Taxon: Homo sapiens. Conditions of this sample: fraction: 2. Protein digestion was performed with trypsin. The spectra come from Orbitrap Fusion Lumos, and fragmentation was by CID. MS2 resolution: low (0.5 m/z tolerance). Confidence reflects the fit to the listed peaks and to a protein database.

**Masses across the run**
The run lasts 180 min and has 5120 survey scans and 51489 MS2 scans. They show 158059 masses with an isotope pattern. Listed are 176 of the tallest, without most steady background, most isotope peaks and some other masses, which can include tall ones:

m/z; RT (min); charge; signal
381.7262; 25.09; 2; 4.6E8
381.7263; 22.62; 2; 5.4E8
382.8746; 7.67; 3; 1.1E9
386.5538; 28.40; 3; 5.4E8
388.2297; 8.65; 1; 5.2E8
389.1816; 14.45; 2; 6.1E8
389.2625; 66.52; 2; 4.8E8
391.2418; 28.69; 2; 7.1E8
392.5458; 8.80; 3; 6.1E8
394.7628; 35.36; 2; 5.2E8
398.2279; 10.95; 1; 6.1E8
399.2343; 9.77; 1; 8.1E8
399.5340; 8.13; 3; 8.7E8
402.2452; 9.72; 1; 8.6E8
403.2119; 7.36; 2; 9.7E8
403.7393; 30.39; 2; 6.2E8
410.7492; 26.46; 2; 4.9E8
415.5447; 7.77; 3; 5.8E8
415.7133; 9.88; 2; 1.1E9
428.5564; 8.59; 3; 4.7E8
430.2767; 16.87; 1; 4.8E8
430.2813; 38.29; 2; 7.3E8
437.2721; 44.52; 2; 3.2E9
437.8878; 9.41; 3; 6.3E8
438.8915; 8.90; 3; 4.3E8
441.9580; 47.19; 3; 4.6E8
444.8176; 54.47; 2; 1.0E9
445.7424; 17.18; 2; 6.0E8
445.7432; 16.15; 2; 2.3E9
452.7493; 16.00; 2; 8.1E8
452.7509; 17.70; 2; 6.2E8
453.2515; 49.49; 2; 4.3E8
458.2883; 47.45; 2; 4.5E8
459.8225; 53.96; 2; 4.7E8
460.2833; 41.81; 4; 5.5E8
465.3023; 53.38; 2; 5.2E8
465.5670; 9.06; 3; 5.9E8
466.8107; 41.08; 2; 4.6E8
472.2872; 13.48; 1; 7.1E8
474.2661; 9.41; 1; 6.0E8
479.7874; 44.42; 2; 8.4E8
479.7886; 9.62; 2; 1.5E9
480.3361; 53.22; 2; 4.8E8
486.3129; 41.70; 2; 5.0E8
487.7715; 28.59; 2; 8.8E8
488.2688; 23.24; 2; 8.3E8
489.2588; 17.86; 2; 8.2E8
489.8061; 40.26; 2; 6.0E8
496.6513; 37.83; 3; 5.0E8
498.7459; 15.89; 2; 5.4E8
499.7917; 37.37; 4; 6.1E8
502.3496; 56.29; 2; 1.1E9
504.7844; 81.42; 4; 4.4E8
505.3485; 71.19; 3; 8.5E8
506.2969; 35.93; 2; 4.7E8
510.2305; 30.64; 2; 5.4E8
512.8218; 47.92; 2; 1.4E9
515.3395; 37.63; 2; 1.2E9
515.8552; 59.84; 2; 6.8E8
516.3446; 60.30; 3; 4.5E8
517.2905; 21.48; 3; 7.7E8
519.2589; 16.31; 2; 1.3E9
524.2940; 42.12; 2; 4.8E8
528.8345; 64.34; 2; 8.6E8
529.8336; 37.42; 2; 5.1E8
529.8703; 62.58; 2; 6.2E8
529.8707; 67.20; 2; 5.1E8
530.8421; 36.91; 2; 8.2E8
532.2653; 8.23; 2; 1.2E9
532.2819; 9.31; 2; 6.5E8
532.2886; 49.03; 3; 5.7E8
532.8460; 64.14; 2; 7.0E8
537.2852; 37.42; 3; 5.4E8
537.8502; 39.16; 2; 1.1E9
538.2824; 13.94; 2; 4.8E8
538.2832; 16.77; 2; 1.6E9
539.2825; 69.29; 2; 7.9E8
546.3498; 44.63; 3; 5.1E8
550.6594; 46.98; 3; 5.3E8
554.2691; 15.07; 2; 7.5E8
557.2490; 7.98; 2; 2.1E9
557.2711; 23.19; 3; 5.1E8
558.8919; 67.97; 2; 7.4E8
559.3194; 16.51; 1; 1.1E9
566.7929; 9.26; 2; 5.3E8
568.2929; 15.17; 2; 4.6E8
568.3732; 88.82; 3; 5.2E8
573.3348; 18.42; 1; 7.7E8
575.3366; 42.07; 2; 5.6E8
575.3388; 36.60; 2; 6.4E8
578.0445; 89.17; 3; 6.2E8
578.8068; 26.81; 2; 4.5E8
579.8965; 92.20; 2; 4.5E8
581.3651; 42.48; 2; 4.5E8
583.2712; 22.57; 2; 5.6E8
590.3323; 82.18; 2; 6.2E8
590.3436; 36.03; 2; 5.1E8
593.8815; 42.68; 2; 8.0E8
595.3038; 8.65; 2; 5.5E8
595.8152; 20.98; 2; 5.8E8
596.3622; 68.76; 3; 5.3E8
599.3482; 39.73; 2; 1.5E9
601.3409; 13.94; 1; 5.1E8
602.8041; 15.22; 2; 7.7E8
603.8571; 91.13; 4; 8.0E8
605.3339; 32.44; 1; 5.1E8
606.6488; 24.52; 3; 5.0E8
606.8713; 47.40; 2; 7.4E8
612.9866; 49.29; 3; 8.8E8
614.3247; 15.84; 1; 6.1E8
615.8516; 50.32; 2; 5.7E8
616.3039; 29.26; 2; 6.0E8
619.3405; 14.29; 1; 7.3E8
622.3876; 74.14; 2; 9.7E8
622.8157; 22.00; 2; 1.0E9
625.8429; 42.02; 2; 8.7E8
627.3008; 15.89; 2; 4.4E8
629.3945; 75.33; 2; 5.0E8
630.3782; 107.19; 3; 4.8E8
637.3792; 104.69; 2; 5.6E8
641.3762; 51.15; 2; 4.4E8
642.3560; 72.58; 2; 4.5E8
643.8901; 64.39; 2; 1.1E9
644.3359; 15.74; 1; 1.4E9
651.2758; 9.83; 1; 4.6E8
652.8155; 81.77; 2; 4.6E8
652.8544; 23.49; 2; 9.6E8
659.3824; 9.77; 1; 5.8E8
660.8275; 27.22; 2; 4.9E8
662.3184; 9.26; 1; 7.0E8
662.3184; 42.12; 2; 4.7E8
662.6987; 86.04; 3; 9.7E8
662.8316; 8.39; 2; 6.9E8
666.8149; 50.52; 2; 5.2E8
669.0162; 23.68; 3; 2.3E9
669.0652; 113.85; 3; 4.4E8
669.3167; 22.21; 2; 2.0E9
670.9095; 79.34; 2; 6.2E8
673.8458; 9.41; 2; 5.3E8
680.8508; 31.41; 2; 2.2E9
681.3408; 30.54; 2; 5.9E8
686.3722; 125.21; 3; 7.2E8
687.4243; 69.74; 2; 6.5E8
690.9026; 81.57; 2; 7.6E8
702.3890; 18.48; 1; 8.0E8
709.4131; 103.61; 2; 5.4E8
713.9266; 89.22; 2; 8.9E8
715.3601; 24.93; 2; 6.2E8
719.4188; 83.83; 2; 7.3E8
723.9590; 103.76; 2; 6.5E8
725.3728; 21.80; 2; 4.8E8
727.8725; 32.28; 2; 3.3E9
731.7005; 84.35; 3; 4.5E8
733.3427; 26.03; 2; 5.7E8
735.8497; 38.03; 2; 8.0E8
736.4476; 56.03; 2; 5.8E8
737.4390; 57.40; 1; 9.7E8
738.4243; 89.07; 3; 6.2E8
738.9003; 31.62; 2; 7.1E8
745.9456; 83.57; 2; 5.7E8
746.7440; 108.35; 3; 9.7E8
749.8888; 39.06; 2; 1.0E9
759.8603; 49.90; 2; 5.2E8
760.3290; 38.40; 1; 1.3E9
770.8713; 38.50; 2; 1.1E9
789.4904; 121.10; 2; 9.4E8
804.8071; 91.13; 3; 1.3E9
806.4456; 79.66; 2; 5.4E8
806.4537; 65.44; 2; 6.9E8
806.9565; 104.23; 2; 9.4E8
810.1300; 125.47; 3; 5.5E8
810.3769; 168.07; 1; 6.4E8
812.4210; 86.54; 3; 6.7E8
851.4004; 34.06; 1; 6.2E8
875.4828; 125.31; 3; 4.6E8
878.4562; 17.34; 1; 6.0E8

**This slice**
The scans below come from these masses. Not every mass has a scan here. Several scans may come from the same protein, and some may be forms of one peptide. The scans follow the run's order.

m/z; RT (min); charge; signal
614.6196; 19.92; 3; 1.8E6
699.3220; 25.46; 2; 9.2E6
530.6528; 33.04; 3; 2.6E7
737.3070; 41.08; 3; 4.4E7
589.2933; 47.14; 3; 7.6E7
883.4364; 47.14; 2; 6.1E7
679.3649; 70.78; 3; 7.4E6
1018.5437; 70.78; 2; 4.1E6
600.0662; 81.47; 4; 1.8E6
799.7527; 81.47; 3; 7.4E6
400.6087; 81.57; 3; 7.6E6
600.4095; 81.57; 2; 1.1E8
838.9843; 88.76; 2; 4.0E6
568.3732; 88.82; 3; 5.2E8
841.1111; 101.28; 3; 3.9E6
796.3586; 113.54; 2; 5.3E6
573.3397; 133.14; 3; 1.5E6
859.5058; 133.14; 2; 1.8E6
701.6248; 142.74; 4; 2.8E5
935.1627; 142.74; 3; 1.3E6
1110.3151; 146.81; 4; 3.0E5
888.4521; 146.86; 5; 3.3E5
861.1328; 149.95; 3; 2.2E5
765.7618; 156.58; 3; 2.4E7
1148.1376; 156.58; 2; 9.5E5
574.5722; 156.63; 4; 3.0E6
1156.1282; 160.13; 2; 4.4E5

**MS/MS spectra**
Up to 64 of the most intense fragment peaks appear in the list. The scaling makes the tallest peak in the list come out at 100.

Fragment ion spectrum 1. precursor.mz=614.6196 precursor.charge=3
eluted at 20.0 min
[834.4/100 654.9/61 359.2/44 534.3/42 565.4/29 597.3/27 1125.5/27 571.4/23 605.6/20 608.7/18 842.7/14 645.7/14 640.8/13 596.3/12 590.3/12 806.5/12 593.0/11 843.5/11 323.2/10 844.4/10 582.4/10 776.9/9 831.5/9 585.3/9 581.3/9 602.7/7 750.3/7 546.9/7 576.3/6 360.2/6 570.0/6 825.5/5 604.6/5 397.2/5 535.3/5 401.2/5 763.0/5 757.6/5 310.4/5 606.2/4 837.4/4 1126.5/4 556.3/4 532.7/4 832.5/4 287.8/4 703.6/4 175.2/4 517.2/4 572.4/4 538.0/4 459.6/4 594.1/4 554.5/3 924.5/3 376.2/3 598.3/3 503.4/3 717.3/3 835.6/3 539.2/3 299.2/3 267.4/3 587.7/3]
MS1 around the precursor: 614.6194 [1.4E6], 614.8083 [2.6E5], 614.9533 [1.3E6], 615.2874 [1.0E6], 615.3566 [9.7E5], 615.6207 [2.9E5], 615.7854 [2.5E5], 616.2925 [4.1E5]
Call: (tmt)-ERSDSGGSSSEPFDR (0.99)
Ions assigned: 175.2 -> y1, 359.2 -> b1, 360.2 -> b1 M+1, 503.4 -> b8^2, 517.2 -> y4-17, 534.3 -> y4, 535.3 -> y4 M+1, 546.9 -> b9^2, 581.3 -> b10-18^2, 585.3 -> b3-17, 590.3 -> b10^2, 608.7 -> precursor-18^3, 654.9 -> b11^2, 703.6 -> b12^2, 717.3 -> b4, 750.3 -> y6, 776.9 -> b13^2, 834.4 -> b14^2, 837.4 -> y7, 924.5 -> y8, 1125.5 -> y11, 1126.5 -> y11 M+1

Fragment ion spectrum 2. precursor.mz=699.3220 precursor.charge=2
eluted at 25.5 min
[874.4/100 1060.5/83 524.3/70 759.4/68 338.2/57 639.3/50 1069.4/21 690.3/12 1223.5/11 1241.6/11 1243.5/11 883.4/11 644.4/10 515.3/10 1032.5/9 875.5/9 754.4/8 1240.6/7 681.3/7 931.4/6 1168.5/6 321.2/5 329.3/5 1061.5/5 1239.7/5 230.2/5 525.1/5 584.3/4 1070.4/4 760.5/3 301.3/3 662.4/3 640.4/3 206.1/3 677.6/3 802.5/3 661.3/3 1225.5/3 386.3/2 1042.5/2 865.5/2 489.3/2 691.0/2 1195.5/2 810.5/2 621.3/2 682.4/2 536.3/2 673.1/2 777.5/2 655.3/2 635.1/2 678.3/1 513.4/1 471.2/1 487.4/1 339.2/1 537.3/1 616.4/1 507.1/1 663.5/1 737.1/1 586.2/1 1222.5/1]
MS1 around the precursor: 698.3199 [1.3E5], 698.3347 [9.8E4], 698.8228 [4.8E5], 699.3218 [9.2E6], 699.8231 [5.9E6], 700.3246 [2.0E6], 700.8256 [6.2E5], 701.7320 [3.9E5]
Call: (tmt)-VGEEDDGEYR (0.99)
Ions assigned: 301.3 -> a1, 321.2 -> y2-17, 329.3 -> b1, 338.2 -> y2, 386.3 -> b2, 515.3 -> b3, 524.3 -> y4, 525.1 -> y4 M+1, 639.3 -> y5, 640.4 -> y5 M+1, 644.4 -> b4, 690.3 -> precursor-18^2, 754.4 -> y6, 759.4 -> b5, 760.5 -> b5 M+1, 865.5 -> y7-18, 874.4 -> b6, 875.5 -> b6 M+1, 883.4 -> y7, 931.4 -> b7, 1032.5 -> a8, 1042.5 -> b8-18, 1060.5 -> b8, 1061.5 -> b8 M+1, 1069.4 -> y9, 1070.4 -> y9 M+1, 1223.5 -> b9

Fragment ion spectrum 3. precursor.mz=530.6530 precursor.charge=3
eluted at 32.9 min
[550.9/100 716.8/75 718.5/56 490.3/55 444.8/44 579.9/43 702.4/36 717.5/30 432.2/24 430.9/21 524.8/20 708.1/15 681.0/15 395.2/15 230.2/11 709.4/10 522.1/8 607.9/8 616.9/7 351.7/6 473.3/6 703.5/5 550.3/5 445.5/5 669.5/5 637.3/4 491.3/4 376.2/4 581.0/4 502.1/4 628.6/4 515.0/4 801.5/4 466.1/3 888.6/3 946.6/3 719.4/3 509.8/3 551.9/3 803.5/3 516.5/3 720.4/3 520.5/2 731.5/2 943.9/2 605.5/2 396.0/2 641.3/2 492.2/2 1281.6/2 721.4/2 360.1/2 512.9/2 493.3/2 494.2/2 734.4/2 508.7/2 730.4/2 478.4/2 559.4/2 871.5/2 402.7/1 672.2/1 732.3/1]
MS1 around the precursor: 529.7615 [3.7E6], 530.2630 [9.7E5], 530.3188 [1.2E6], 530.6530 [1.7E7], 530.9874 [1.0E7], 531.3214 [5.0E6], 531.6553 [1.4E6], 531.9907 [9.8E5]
Call: (tmt)-SDK(tmt)VPDNK(tmt) (0.99)
Ions assigned: 351.7 -> y4^2, 376.2 -> y1, 395.2 -> b3^2, 432.2 -> b2, 444.8 -> b4^2, 473.3 -> y2-17, 490.3 -> y2, 491.3 -> y2 M+1, 524.8 -> precursor-18^3, 550.9 -> b6^2, 579.9 -> y6^2, 605.5 -> y3, 607.9 -> b7^2, 637.3 -> y7^2, 702.4 -> y4, 703.5 -> y4 M+1, 801.5 -> y5, 888.6 -> b4

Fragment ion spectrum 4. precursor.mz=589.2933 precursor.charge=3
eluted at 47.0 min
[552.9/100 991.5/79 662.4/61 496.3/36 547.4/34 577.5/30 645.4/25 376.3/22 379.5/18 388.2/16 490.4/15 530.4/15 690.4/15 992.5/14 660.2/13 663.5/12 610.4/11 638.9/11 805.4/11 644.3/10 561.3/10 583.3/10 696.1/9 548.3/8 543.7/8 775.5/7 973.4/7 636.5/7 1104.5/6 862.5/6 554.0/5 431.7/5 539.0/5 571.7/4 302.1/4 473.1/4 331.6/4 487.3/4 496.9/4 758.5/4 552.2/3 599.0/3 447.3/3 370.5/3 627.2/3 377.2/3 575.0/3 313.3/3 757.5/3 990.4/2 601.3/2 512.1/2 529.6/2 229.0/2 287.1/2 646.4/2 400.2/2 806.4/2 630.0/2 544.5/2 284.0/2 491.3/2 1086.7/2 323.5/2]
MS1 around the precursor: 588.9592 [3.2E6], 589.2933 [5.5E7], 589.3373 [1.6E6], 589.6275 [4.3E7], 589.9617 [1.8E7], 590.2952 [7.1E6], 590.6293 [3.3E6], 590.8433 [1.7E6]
Call: (tmt)-EAMEDGEIDGNK(tmt) (0.99)
Ions assigned: 376.3 -> y1, 377.2 -> y1 M+1, 388.2 -> y5^2, 487.3 -> b7-18^2, 490.4 -> y2, 491.3 -> y2 M+1, 496.3 -> b7^2, 539.0 -> y8^2, 547.4 -> y3, 548.3 -> y3 M+1, 552.9 -> b8^2, 561.3 -> b3, 583.3 -> precursor-18^3, 601.3 -> b9-18^2, 610.4 -> b9^2, 638.9 -> b10^2, 644.3 -> y4-18, 645.4 -> y4-17, 646.4 -> y4-17 M+1, 662.4 -> y4, 663.5 -> y4 M+1, 690.4 -> b4, 696.1 -> b11^2, 757.5 -> y5-18, 758.5 -> y5-17, 775.5 -> y5, 805.4 -> b5, 806.4 -> b5 M+1, 862.5 -> b6, 973.4 -> b7-18, 991.5 -> b7, 992.5 -> b7 M+1, 1104.5 -> b8

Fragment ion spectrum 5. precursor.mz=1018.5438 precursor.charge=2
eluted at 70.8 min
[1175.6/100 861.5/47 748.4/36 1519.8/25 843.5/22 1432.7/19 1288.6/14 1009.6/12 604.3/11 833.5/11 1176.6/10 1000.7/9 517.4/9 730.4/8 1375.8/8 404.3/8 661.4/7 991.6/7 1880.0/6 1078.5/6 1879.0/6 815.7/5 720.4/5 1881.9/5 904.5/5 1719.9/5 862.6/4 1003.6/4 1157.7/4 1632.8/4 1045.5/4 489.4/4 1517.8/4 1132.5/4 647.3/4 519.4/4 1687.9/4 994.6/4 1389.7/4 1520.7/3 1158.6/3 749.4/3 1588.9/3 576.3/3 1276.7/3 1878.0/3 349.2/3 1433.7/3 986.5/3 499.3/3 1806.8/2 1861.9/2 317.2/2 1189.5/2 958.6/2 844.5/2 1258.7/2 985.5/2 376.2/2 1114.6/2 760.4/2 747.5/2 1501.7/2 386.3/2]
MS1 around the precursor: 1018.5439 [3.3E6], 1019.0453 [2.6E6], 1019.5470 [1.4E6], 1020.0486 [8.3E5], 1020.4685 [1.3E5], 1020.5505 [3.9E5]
Call: (tmt)-SSISGSLPSSGSLQAVSSR (0.99)
Ions assigned: 317.2 -> b1, 349.2 -> y3, 376.2 -> a2, 386.3 -> b2-18, 404.3 -> b2, 489.4 -> a3, 499.3 -> b3-18, 517.4 -> b3, 519.4 -> y5, 576.3 -> a4, 604.3 -> b4, 647.3 -> y6, 661.4 -> b5, 720.4 -> a6, 730.4 -> b6-18, 748.4 -> b6, 749.4 -> b6 M+1, 760.4 -> y7, 833.5 -> a7, 843.5 -> b7-18, 861.5 -> b7, 862.6 -> b7 M+1, 904.5 -> y9, 958.6 -> b8, 991.6 -> y10, 1009.6 -> precursor-18^2, 1045.5 -> b9, 1078.5 -> y11, 1114.6 -> b10-18, 1132.5 -> b10, 1157.7 -> y12-18, 1175.6 -> y12, 1176.6 -> y12 M+1, 1189.5 -> b11, 1258.7 -> b12-18, 1276.7 -> b12, 1288.6 -> y13, 1375.8 -> y14, 1389.7 -> b13, 1432.7 -> y15, 1433.7 -> y15 M+1, 1501.7 -> y16-18, 1517.8 -> b14, 1519.8 -> y16, 1520.7 -> y16 M+1, 1588.9 -> b15, 1632.8 -> y17, 1687.9 -> b16, 1719.9 -> y18, 1861.9 -> b18

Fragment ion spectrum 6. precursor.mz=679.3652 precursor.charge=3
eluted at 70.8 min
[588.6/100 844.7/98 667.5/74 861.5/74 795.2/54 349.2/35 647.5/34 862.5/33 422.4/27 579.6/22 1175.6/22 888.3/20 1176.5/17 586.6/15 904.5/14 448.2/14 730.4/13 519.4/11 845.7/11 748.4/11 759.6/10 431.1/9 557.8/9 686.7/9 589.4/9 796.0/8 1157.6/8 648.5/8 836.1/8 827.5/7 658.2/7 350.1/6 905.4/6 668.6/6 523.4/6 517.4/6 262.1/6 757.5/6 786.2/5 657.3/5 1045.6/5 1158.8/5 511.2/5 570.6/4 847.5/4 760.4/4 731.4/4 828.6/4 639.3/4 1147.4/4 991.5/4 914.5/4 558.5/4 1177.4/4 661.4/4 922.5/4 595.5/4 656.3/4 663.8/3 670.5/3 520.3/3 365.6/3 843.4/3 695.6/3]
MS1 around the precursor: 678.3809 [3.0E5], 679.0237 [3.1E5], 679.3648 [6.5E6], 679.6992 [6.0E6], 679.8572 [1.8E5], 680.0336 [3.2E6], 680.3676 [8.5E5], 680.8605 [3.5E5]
The same neutral mass as scan 5, in a different charge state and at about the same time. Recurring here: that scan's b7, b9, y3, y5, y6, y9, y10 and y12.
Call: (tmt)-SSISGSLPSSGSLQAVSSR (0.99)
Ions assigned: 262.1 -> y2, 349.2 -> y3, 350.1 -> y3 M+1, 448.2 -> y4, 517.4 -> b3, 519.4 -> y5, 520.3 -> y5 M+1, 523.4 -> b9^2, 557.8 -> b10-18^2, 586.6 -> b11-18^2, 588.6 -> y12^2, 595.5 -> b11^2, 647.5 -> y6, 648.5 -> y6 M+1, 661.4 -> b5, 730.4 -> b6-18, 731.4 -> b6-18 M+1, 748.4 -> b6, 759.6 -> b14^2, 795.2 -> b15^2, 843.4 -> b7-18, 844.7 -> b16^2, 847.5 -> y8, 861.5 -> b7, 862.5 -> b7 M+1, 888.3 -> b17^2, 904.5 -> y9, 905.4 -> y9 M+1, 922.5 -> b18-18^2, 991.5 -> y10, 1045.6 -> b9, 1157.6 -> y12-18, 1158.8 -> y12-18 M+1, 1175.6 -> y12, 1176.5 -> y12 M+1

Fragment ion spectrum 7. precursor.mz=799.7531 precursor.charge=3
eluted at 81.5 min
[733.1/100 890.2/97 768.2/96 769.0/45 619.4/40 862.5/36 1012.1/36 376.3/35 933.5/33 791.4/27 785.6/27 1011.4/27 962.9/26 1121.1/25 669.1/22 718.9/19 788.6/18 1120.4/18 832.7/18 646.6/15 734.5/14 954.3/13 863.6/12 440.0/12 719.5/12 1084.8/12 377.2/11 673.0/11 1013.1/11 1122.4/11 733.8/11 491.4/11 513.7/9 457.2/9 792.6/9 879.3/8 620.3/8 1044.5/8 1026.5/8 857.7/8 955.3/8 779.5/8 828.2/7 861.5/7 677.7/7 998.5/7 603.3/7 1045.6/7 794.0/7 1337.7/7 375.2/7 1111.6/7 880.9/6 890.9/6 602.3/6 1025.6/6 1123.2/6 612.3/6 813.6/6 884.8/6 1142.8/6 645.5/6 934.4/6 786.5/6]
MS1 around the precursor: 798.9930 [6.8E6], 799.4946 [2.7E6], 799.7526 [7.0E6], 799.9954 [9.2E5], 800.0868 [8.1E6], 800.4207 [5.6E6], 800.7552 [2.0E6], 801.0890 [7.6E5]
Call: (tmt)-FSREEFPTLQAAGDQDK(tmt) (0.99)
Ions assigned: 375.2 -> b4^2, 376.3 -> y1, 440.0 -> b5^2, 491.4 -> y2, 612.3 -> b8^2, 619.4 -> y3, 620.3 -> y3 M+1, 669.1 -> b9^2, 733.1 -> b10^2, 734.5 -> y4, 768.2 -> b11^2, 791.4 -> y5, 792.6 -> y5 M+1, 832.7 -> b13^2, 861.5 -> b5-17, 862.5 -> y6, 863.6 -> y6 M+1, 890.2 -> b14^2, 933.5 -> y7, 934.4 -> y7 M+1, 954.3 -> b15^2, 1011.4 -> b16^2 or y16^2, 1025.6 -> b6, 1044.5 -> y8-17

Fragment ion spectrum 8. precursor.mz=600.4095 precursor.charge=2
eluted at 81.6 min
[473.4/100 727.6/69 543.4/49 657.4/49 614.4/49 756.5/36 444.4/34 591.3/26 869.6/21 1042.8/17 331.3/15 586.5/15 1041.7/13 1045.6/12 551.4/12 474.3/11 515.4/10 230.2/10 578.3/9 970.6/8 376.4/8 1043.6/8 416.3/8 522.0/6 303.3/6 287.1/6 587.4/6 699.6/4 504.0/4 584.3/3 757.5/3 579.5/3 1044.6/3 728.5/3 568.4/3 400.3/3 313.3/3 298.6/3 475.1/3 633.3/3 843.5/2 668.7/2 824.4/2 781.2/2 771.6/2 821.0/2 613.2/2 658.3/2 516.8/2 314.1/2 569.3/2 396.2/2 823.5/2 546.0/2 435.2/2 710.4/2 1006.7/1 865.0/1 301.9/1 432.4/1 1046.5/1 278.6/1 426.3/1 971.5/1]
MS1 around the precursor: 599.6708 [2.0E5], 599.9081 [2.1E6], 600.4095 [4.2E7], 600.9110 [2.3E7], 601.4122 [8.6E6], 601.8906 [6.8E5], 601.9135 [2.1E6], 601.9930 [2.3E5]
Call: (tmt)-TLVALPK(tmt) (0.99)
Ions assigned: 303.3 -> a1, 331.3 -> b1, 376.4 -> y1, 416.3 -> a2, 426.3 -> b2-18, 444.4 -> b2, 473.4 -> y2, 474.3 -> y2 M+1, 515.4 -> a3, 543.4 -> b3, 568.4 -> y3-18, 586.5 -> y3, 587.4 -> y3 M+1, 591.3 -> precursor-18^2, 614.4 -> b4, 657.4 -> y4, 658.3 -> y4 M+1, 699.6 -> a5, 727.6 -> b5, 728.5 -> b5 M+1, 756.5 -> y5, 757.5 -> y5 M+1, 869.6 -> y6

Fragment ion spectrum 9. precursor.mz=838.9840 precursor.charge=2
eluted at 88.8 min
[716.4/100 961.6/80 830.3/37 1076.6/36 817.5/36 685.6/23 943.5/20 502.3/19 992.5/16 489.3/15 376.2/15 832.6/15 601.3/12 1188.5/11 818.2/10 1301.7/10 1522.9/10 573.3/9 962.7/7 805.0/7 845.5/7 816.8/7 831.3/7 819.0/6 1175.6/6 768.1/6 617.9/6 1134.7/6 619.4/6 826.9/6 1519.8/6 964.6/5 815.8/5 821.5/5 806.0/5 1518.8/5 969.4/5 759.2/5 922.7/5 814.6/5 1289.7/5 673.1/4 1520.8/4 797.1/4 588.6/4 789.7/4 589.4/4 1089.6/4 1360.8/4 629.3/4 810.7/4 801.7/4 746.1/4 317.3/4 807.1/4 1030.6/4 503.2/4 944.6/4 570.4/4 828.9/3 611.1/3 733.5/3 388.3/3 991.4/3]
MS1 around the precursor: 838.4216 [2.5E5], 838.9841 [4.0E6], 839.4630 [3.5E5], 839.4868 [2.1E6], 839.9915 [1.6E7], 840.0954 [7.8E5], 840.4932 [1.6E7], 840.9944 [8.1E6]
Call: (tmt)-SANVN(deam)EFPVLK(tmt) (0.99)
Ions assigned: 317.3 -> b1, 376.2 -> y1, 388.3 -> b2, 489.3 -> y2, 502.3 -> b3, 503.2 -> b3 M+1, 570.4 -> y3-18, 573.3 -> a4, 601.3 -> b4, 685.6 -> y4, 716.4 -> b5, 814.6 -> y5-18, 817.5 -> a6, 830.3 -> precursor-18^2, 832.6 -> y5, 845.5 -> b6, 943.5 -> y6-18, 961.6 -> y6, 962.7 -> y6 M+1, 964.6 -> a7, 992.5 -> b7, 1076.6 -> y7, 1089.6 -> b8, 1175.6 -> y8, 1188.5 -> b9, 1289.7 -> y9, 1301.7 -> b10, 1360.8 -> y10

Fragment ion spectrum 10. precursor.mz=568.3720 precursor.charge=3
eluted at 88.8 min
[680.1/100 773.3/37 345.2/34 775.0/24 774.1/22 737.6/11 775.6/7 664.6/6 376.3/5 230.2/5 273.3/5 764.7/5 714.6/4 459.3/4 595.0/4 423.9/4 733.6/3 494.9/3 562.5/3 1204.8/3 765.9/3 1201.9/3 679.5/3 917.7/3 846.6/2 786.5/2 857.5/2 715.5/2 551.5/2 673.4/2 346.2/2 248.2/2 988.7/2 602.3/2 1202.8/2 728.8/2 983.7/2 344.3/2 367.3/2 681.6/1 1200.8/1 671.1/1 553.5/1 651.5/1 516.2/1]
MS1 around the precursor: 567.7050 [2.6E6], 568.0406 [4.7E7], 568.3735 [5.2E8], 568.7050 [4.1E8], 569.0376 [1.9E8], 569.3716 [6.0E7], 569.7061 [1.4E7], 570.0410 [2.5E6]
Call: (tmt)-LEISNAIK(tmt)K(tmt) (0.80)
Ions assigned: 376.3 -> y1, 423.9 -> y3^2, 459.3 -> y4^2, 562.5 -> precursor-18^3, 664.6 -> b8^2, 733.6 -> y2, 786.5 -> b5, 846.6 -> y3, 857.5 -> b6, 917.7 -> y4

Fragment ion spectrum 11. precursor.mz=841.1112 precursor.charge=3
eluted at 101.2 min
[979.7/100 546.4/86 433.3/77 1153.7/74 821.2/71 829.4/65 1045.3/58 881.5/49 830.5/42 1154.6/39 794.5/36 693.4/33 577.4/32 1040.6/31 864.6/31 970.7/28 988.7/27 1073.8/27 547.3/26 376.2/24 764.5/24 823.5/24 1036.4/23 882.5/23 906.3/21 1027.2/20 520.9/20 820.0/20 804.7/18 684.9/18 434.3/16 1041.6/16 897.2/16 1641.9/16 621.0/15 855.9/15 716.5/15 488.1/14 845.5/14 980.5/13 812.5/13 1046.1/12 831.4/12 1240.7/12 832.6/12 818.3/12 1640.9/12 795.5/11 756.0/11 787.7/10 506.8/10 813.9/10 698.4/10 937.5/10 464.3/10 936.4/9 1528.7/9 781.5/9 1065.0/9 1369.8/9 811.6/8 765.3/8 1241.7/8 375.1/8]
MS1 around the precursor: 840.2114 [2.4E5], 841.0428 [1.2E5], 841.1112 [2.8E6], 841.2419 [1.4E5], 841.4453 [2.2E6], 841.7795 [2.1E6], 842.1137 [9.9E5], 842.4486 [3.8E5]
Call: (tmt)-VGDSQNPLLSDGDLSTM(ox)IGK(tmt) (0.99)
Ions assigned: 376.2 -> y1, 433.3 -> y2, 434.3 -> y2 M+1, 464.3 -> b7^2, 520.9 -> b8^2, 546.4 -> y3, 547.3 -> y3 M+1, 577.4 -> b9^2, 621.0 -> b10^2, 684.9 -> y11^2, 693.4 -> y4, 716.5 -> b5, 764.5 -> b13^2, 794.5 -> y5, 795.5 -> y5 M+1, 821.2 -> b14^2, 864.6 -> b15^2, 881.5 -> y6, 882.5 -> y6 M+1, 979.7 -> b17-18^2, 988.7 -> b17^2, 1040.6 -> b8, 1041.6 -> b8 M+1, 1045.3 -> b18^2, 1073.8 -> b19^2, 1153.7 -> b9, 1154.6 -> b9 M+1, 1240.7 -> b10, 1241.7 -> b10 M+1, 1640.9 -> b14

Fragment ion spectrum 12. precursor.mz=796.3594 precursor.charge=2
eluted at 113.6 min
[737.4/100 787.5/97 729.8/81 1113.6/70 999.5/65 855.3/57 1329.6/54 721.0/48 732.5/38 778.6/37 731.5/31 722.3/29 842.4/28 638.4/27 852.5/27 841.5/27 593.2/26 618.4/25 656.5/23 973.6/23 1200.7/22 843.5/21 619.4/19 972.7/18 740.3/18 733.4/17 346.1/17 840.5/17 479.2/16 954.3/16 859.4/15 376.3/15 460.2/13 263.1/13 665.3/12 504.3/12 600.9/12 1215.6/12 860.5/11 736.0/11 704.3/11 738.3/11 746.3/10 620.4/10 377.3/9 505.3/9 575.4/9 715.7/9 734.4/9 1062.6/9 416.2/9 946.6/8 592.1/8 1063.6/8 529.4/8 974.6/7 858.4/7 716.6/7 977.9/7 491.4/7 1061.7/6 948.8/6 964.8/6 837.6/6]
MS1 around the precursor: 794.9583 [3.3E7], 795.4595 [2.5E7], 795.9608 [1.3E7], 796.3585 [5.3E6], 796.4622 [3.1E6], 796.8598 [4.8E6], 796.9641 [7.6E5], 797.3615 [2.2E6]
Call: (tmt)-GFGFVDFNSEED (0.99)
Ions assigned: 263.1 -> y2, 416.2 -> b2-18, 479.2 -> y4, 491.4 -> b3, 593.2 -> y5, 638.4 -> b4, 737.4 -> b5, 738.3 -> b5 M+1, 740.3 -> y6, 787.5 -> precursor-18^2, 852.5 -> b6, 855.3 -> y7, 954.3 -> y8, 999.5 -> b7, 1113.6 -> b8, 1200.7 -> b9, 1329.6 -> b10

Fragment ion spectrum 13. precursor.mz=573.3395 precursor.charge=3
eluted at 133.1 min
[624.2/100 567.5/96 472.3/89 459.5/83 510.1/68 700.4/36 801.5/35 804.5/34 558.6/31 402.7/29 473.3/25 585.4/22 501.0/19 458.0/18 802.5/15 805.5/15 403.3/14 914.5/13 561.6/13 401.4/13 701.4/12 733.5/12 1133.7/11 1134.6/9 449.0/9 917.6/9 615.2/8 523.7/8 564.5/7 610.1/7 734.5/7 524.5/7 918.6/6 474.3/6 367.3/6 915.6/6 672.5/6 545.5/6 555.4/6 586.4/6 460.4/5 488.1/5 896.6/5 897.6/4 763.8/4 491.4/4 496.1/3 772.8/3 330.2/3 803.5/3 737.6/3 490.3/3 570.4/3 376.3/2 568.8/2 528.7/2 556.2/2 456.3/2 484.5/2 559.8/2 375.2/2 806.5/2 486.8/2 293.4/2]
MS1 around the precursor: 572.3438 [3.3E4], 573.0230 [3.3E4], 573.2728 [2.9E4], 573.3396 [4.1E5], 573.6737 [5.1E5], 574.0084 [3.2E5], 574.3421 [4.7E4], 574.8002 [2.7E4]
Call: (tmt)-ILNYALTDIPSLR (0.99)
Ions assigned: 375.2 -> y3, 401.4 -> y7^2, 449.0 -> y8-18^2, 456.3 -> b2, 458.0 -> y8^2, 459.5 -> b6^2, 472.3 -> y4, 473.3 -> y4 M+1, 501.0 -> b7-18^2, 510.1 -> b7^2, 558.6 -> b8-18^2, 570.4 -> b3, 585.4 -> y5, 586.4 -> y5 M+1, 615.2 -> b9-18^2, 624.2 -> b9^2, 672.5 -> b10^2, 700.4 -> y6, 701.4 -> y6 M+1, 733.5 -> b4, 734.5 -> b4 M+1, 801.5 -> y7, 802.5 -> y7 M+1, 804.5 -> b5, 805.5 -> b5 M+1, 896.6 -> y8-18, 914.5 -> y8, 915.6 -> y8 M+1, 917.6 -> b6, 918.6 -> b6 M+1, 1133.7 -> b8, 1134.6 -> b8 M+1

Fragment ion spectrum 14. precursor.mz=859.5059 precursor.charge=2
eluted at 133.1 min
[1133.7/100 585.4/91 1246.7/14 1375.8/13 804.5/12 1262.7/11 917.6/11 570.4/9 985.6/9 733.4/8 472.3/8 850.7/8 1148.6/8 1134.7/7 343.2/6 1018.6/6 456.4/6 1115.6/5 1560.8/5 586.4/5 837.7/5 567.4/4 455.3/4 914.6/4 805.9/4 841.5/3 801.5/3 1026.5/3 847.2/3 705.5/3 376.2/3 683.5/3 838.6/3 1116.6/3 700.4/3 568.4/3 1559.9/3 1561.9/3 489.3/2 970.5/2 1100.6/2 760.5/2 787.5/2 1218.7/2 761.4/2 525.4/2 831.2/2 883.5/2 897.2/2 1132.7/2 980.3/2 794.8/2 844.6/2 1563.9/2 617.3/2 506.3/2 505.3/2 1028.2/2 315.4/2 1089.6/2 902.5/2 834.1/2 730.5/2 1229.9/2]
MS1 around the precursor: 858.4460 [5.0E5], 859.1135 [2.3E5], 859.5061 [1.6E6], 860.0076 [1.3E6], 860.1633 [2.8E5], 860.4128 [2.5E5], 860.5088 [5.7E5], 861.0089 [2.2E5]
The same neutral mass as scan 13, in a different charge state and at about the same time. Shared peaks include scan 13's b5, b6, b8, y4, y5, y6, y7 and y8.
Call: (tmt)-ILNYALTDIPSLR (0.99)
Ions assigned: 343.2 -> b1, 455.3 -> y4-17, 456.4 -> b2, 472.3 -> y4, 567.4 -> y5-18, 570.4 -> b3, 585.4 -> y5, 586.4 -> y5 M+1, 700.4 -> y6, 705.5 -> a4, 733.4 -> b4, 787.5 -> b5-17, 801.5 -> y7, 804.5 -> b5, 850.7 -> precursor-18^2, 914.6 -> y8, 917.6 -> b6, 985.6 -> y9, 1018.6 -> b7, 1115.6 -> b8-18, 1133.7 -> b8, 1134.7 -> b8 M+1, 1148.6 -> y10, 1218.7 -> a9, 1246.7 -> b9, 1262.7 -> y11, 1375.8 -> y12

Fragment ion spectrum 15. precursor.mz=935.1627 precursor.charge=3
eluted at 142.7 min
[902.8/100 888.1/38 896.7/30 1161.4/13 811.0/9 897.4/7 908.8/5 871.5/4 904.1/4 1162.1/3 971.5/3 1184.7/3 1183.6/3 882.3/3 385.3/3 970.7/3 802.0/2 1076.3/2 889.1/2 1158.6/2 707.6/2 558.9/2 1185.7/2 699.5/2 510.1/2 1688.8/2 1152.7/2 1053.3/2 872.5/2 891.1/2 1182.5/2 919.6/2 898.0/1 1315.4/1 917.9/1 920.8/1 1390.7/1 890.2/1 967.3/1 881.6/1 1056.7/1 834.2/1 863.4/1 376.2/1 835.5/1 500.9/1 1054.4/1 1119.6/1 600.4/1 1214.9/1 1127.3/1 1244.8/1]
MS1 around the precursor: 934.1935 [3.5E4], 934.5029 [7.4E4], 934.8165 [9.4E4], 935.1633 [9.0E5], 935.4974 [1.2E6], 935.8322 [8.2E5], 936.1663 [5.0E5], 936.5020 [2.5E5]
Call: (tmt)-LAWVGDVFTATPAEPRPLTS(ph)PLR (0.95)
Ions assigned: 385.3 -> y3, 871.5 -> b6, 872.5 -> b6 M+1, 902.8 -> precursor-98^3, 970.7 -> b7, 971.5 -> b16^2, 1076.3 -> b18^2, 1161.4 -> b20-98^2

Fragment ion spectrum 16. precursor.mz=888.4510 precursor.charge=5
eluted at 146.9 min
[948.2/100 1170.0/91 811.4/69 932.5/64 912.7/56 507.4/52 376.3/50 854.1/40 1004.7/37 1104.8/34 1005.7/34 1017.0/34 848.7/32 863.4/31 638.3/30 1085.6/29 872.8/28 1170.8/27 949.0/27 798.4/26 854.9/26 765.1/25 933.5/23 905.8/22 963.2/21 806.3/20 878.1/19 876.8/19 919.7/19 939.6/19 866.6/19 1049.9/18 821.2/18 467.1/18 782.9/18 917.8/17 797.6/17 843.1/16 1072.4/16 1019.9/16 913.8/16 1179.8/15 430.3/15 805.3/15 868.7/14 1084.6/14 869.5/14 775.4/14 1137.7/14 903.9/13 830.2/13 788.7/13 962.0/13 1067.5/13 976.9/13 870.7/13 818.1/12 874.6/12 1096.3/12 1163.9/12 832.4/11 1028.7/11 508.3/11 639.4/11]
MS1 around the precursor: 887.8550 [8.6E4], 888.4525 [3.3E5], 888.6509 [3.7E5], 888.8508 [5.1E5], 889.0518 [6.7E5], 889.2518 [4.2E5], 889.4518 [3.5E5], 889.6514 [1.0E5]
Call: (tmt)-SLPYNQPGTC(cam)YTLVALPK(tmt)EDPTAVAC(cam)TFSC(cam)MMK(tmt) (0.90)
Ions assigned: 376.3 -> y1, 430.3 -> b2, 507.4 -> y2, 508.3 -> y2 M+1, 638.3 -> y3, 639.4 -> y3 M+1, 798.4 -> y4, 811.4 -> y17^3, 912.7 -> b14^2, 932.5 -> b6, 933.5 -> b6 M+1, 948.2 -> b15^2, 1004.7 -> b16^2, 1170.0 -> y27^3

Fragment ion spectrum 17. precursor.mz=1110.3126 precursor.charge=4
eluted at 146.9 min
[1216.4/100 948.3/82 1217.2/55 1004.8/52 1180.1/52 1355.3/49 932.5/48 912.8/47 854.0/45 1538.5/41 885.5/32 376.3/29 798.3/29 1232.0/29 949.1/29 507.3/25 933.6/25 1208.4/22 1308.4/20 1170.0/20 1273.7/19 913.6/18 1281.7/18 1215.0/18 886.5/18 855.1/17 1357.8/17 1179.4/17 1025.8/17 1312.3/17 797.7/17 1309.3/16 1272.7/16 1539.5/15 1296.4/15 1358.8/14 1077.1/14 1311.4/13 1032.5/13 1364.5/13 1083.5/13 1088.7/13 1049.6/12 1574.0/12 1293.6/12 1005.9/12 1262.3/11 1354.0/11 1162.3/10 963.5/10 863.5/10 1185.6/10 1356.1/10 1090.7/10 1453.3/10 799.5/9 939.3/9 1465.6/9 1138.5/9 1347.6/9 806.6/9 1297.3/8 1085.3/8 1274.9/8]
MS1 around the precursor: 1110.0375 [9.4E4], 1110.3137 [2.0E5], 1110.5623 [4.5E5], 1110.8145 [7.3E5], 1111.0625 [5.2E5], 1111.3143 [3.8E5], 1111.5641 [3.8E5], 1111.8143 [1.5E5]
Same neutral mass as scan 16, in a different charge state and at about the same time. The peaks in common include that scan's b6, b14^2, b15^2, b16^2, y1, y2 and y4.
Call: (tmt)-SLPYNQPGTC(cam)YTLVALPK(tmt)EDPTAVAC(cam)TFSC(cam)MMK(tmt) (0.99)
Ions assigned: 376.3 -> y1, 507.3 -> y2, 798.3 -> y4, 799.5 -> y4 M+1, 885.5 -> y5, 886.5 -> y5 M+1, 912.8 -> b14^2, 932.5 -> b6, 933.6 -> b6 M+1, 948.3 -> b15^2, 1004.8 -> b16^2, 1032.5 -> y6, 1216.4 -> y17^2, 1232.0 -> b18^2, 1272.7 -> y18^2, 1293.6 -> y8, 1296.4 -> b19^2, 1308.4 -> y19^2, 1347.6 -> y9-17 or b10, 1354.0 -> b20^2, 1357.8 -> y20^2, 1364.5 -> y9

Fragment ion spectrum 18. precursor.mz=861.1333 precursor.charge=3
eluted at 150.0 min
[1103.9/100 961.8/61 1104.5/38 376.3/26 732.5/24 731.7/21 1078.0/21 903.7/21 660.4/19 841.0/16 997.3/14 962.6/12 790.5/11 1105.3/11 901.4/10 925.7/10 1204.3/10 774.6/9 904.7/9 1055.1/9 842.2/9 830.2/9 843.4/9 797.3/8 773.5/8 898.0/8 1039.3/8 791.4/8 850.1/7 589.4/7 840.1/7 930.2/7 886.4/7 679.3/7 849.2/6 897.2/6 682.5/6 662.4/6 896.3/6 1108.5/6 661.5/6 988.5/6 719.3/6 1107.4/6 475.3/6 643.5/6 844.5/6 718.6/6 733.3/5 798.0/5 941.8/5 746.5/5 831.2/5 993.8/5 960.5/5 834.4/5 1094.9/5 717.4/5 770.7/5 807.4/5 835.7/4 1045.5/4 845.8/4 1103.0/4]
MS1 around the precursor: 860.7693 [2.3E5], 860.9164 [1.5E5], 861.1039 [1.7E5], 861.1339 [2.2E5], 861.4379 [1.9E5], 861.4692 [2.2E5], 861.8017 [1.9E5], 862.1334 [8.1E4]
Call: (tmt)-MQQEITFQQVMSQIANVK(tmt) (0.90)
Ions assigned: 376.3 -> y1, 475.3 -> y2, 643.5 -> y4-17, 660.4 -> y4, 661.5 -> y4 M+1, 682.5 -> b9^2, 746.5 -> b4, 773.5 -> y5, 797.3 -> b11^2, 841.0 -> b12^2, 901.4 -> y6, 960.5 -> b6, 961.8 -> b14^2, 997.3 -> b15^2, 1103.9 -> b17^2

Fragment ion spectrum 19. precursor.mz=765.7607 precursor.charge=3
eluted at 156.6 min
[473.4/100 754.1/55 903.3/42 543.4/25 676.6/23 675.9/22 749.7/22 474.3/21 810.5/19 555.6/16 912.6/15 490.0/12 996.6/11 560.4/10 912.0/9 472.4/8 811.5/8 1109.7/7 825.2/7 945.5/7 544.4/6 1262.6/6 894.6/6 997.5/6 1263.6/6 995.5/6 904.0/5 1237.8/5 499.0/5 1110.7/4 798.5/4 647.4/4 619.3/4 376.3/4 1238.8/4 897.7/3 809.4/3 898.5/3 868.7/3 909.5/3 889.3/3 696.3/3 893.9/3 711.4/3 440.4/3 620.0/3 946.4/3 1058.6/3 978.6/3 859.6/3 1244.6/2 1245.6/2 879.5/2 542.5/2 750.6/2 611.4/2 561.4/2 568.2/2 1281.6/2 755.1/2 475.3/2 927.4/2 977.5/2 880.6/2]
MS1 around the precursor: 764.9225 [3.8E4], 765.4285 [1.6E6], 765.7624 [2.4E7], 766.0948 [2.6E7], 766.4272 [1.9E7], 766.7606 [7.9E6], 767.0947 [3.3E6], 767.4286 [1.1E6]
Call: (tmt)-ELAPAVSVLQLFC(triox)SSPK(tmt) (0.90)
Ions assigned: 376.3 -> y1, 472.4 -> b2, 473.4 -> y2, 474.3 -> y2 M+1, 490.0 -> b8-18^2, 499.0 -> b8^2, 543.4 -> b3, 544.4 -> b3 M+1, 555.6 -> b9^2, 560.4 -> y3, 561.4 -> y3 M+1, 647.4 -> y4, 675.9 -> b11^2, 711.4 -> b5, 749.7 -> b12^2, 798.5 -> y5, 810.5 -> b6, 811.5 -> b6 M+1, 879.5 -> b7-18, 880.6 -> b7-18 M+1, 897.7 -> b7, 903.3 -> b15-18^2, 912.0 -> b15^2, 912.6 -> y15^2, 945.5 -> y6, 946.4 -> y6 M+1, 978.6 -> b8-18, 996.6 -> b8, 997.5 -> b8 M+1, 1058.6 -> y7, 1109.7 -> b9, 1110.7 -> b9 M+1, 1237.8 -> b10, 1238.8 -> b10 M+1

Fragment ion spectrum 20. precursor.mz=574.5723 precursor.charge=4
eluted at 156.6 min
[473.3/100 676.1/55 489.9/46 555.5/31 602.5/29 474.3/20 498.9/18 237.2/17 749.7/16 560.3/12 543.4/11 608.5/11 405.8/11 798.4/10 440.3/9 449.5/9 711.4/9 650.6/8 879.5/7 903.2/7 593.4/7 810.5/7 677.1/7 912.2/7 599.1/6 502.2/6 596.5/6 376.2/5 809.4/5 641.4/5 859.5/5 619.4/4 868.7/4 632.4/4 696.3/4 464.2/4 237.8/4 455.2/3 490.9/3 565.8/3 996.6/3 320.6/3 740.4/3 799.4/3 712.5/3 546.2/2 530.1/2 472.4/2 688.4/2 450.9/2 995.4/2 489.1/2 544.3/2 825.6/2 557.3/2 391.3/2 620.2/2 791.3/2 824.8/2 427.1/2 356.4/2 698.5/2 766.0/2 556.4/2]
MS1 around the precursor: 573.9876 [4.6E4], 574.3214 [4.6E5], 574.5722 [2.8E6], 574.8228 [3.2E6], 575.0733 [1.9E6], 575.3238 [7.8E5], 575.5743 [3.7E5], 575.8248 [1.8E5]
The same neutral mass as scan 19, in a different charge state and at about the same time. Recurring here: that scan's b8^2, b9^2, b11^2, b12^2, y1, y2, y3 and y5.
Call: (tmt)-ELAPAVSVLQLFC(triox)SSPK(tmt) (0.90)
Ions assigned: 376.2 -> y1, 405.8 -> b6^2, 449.5 -> b7^2, 472.4 -> b2, 473.3 -> y2, 474.3 -> y2 M+1, 489.9 -> b8-18^2, 498.9 -> b8^2, 543.4 -> b3, 544.3 -> b3 M+1, 555.5 -> b9^2, 560.3 -> y3, 619.4 -> b10^2, 650.6 -> y9^2, 676.1 -> b11^2, 711.4 -> b5, 712.5 -> b5 M+1, 749.7 -> b12^2, 798.4 -> y5, 799.4 -> y5 M+1, 810.5 -> b6, 879.5 -> b7-18, 996.6 -> b8

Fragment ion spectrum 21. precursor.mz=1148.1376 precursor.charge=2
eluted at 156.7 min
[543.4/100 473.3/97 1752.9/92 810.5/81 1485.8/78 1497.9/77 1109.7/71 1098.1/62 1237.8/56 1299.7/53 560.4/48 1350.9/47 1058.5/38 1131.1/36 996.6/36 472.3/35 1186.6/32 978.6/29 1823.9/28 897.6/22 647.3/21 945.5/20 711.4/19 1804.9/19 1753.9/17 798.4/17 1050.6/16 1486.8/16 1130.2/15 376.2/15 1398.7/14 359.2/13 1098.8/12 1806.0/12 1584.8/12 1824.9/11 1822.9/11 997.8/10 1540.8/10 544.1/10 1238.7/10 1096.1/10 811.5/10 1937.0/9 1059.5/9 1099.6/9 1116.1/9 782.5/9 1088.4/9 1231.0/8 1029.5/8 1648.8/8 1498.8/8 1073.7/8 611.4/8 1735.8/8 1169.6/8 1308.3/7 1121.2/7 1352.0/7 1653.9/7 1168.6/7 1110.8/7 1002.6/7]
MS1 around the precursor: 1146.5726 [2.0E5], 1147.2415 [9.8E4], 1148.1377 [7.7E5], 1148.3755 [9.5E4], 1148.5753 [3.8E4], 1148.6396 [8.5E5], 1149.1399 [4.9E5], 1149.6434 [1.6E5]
Same neutral mass as scan 19, at another charge and at about the same time. Recurring here: that scan's b10, y1, y2, y3, y4, y5, y6 and y7.
Call: (tmt)-ELAPAVSVLQLFC(triox)SSPK(tmt) (0.90)
Ions assigned: 359.2 -> b1, 376.2 -> y1, 472.3 -> b2, 473.3 -> y2, 543.4 -> b3, 560.4 -> y3, 647.3 -> y4, 711.4 -> b5, 782.5 -> a6, 798.4 -> y5, 810.5 -> b6, 811.5 -> b6 M+1, 897.6 -> b7, 945.5 -> y6, 978.6 -> b8-18, 996.6 -> b8, 997.8 -> b8 M+1, 1058.5 -> y7, 1059.5 -> y7 M+1, 1109.7 -> b9, 1110.8 -> b9 M+1, 1168.6 -> y8-18, 1169.6 -> y8-17, 1186.6 -> y8, 1237.8 -> b10, 1238.7 -> b10 M+1, 1299.7 -> y9, 1350.9 -> b11, 1352.0 -> b11 M+1, 1398.7 -> y10, 1485.8 -> y11, 1486.8 -> y11 M+1, 1497.9 -> b12, 1498.8 -> b12 M+1, 1584.8 -> y12, 1648.8 -> b13, 1752.9 -> y14, 1753.9 -> y14 M+1, 1804.9 -> b15-18, 1822.9 -> b15, 1823.9 -> y15, 1824.9 -> y15 M+1, 1937.0 -> y16

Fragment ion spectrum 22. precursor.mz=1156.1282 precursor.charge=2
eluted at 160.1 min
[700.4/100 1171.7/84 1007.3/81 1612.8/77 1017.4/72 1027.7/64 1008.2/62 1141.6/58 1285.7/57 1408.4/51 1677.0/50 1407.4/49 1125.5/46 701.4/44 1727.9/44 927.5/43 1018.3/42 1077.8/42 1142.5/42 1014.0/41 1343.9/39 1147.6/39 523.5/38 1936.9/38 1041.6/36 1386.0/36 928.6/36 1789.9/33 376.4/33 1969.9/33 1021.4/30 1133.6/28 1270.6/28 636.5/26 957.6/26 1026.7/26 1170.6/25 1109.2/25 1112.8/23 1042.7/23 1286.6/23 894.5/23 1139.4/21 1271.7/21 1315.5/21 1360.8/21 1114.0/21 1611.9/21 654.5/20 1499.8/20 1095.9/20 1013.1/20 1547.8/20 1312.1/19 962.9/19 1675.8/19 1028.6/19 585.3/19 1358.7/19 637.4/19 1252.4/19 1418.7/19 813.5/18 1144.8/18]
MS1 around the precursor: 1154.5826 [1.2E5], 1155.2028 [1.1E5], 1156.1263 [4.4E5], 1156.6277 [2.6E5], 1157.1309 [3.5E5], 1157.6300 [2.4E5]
Call: (tmt)-ILEDLNVDEFEEIFK(tmt) (0.99)
Ions assigned: 376.4 -> y1, 523.5 -> y2, 585.3 -> b3, 636.5 -> y3, 700.4 -> b4, 701.4 -> b4 M+1, 813.5 -> b5, 894.5 -> y5, 927.5 -> b6, 1026.7 -> b7, 1041.6 -> y6, 1042.7 -> y6 M+1, 1141.6 -> b8, 1142.5 -> b8 M+1, 1147.6 -> precursor-18^2, 1170.6 -> y7, 1270.6 -> b9, 1271.7 -> b9 M+1, 1285.7 -> y8, 1286.6 -> y8 M+1, 1611.9 -> y11, 1675.8 -> b12

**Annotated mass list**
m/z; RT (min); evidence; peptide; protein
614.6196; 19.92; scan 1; (tmt)-ERSDSGGSSSEPFDR; PRRC2A
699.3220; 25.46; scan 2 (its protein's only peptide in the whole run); (tmt)-VGEEDDGEYR; L1CAM (rests on one peptide)
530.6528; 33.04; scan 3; (tmt)-SDK(tmt)VPDNK(tmt); COPG1
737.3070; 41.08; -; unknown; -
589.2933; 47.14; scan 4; (tmt)-EAMEDGEIDGNK(tmt); NCL
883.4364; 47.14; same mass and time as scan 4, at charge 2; (tmt)-EAMEDGEIDGNK(tmt); NCL
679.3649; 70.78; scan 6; (tmt)-SSISGSLPSSGSLQAVSSR; RAB11FIP5
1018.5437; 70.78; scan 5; (tmt)-SSISGSLPSSGSLQAVSSR; RAB11FIP5
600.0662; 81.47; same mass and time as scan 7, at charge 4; (tmt)-FSREEFPTLQAAGDQDK(tmt); PRRC2A
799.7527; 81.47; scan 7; (tmt)-FSREEFPTLQAAGDQDK(tmt); PRRC2A
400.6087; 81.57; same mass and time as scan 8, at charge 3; (tmt)-TLVALPK(tmt); COPG1
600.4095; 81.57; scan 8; (tmt)-TLVALPK(tmt); COPG1
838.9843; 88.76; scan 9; (tmt)-SANVN(deam)EFPVLK(tmt); CSE1L
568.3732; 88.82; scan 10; (tmt)-LEISNAIK(tmt)K(tmt) (uncertain); -
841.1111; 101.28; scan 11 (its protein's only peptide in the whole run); (tmt)-VGDSQNPLLSDGDLSTM(ox)IGK(tmt); GTF2B (rests on one peptide)
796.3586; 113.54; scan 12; (tmt)-GFGFVDFNSEED; NCL
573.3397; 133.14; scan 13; (tmt)-ILNYALTDIPSLR; CYB5R4
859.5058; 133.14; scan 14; (tmt)-ILNYALTDIPSLR; CYB5R4
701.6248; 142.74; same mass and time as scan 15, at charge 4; (tmt)-LAWVGDVFTATPAEPRPLTS(ph)PLR; PRRC2A
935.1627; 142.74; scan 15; (tmt)-LAWVGDVFTATPAEPRPLTS(ph)PLR; PRRC2A
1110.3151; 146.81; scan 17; (tmt)-SLPYNQPGTC(cam)YTLVALPK(tmt)EDPTAVAC(cam)TFSC(cam)MMK(tmt); COPG1
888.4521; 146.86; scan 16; (tmt)-SLPYNQPGTC(cam)YTLVALPK(tmt)EDPTAVAC(cam)TFSC(cam)MMK(tmt); COPG1
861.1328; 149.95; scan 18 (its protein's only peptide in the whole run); (tmt)-MQQEITFQQVMSQIANVK(tmt); MCUR1 (rests on one peptide)
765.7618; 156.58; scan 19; (tmt)-ELAPAVSVLQLFC(triox)SSPK(tmt); COPG1 (or a close relative)
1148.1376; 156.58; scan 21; (tmt)-ELAPAVSVLQLFC(triox)SSPK(tmt); COPG1 (or a close relative)
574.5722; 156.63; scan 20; (tmt)-ELAPAVSVLQLFC(triox)SSPK(tmt); COPG1 (or a close relative)
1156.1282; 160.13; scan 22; (tmt)-ILEDLNVDEFEEIFK(tmt); FMNL2

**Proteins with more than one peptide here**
- Scans 1, 7 and 15: 3 peptides of Protein PRRC2A (PRRC2A, P48634). These scans cover residues 165-181, 757-771 and 789-811 of its 2157 residues.
- Scans 3, 8, 16, 17, 19, 20 and 21: 4 peptides of Coatomer subunit gamma-1 (COPG1, Q9Y678). These scans cover residues 284-300, 697-729 and 816-823 of its 874 residues. 1 of the peptides could also come from a close relative.
- Scans 4 and 12: 2 peptides of Nucleolin (NCL, P19338). These scans cover residues 611-622 and 628-639 of its 710 residues.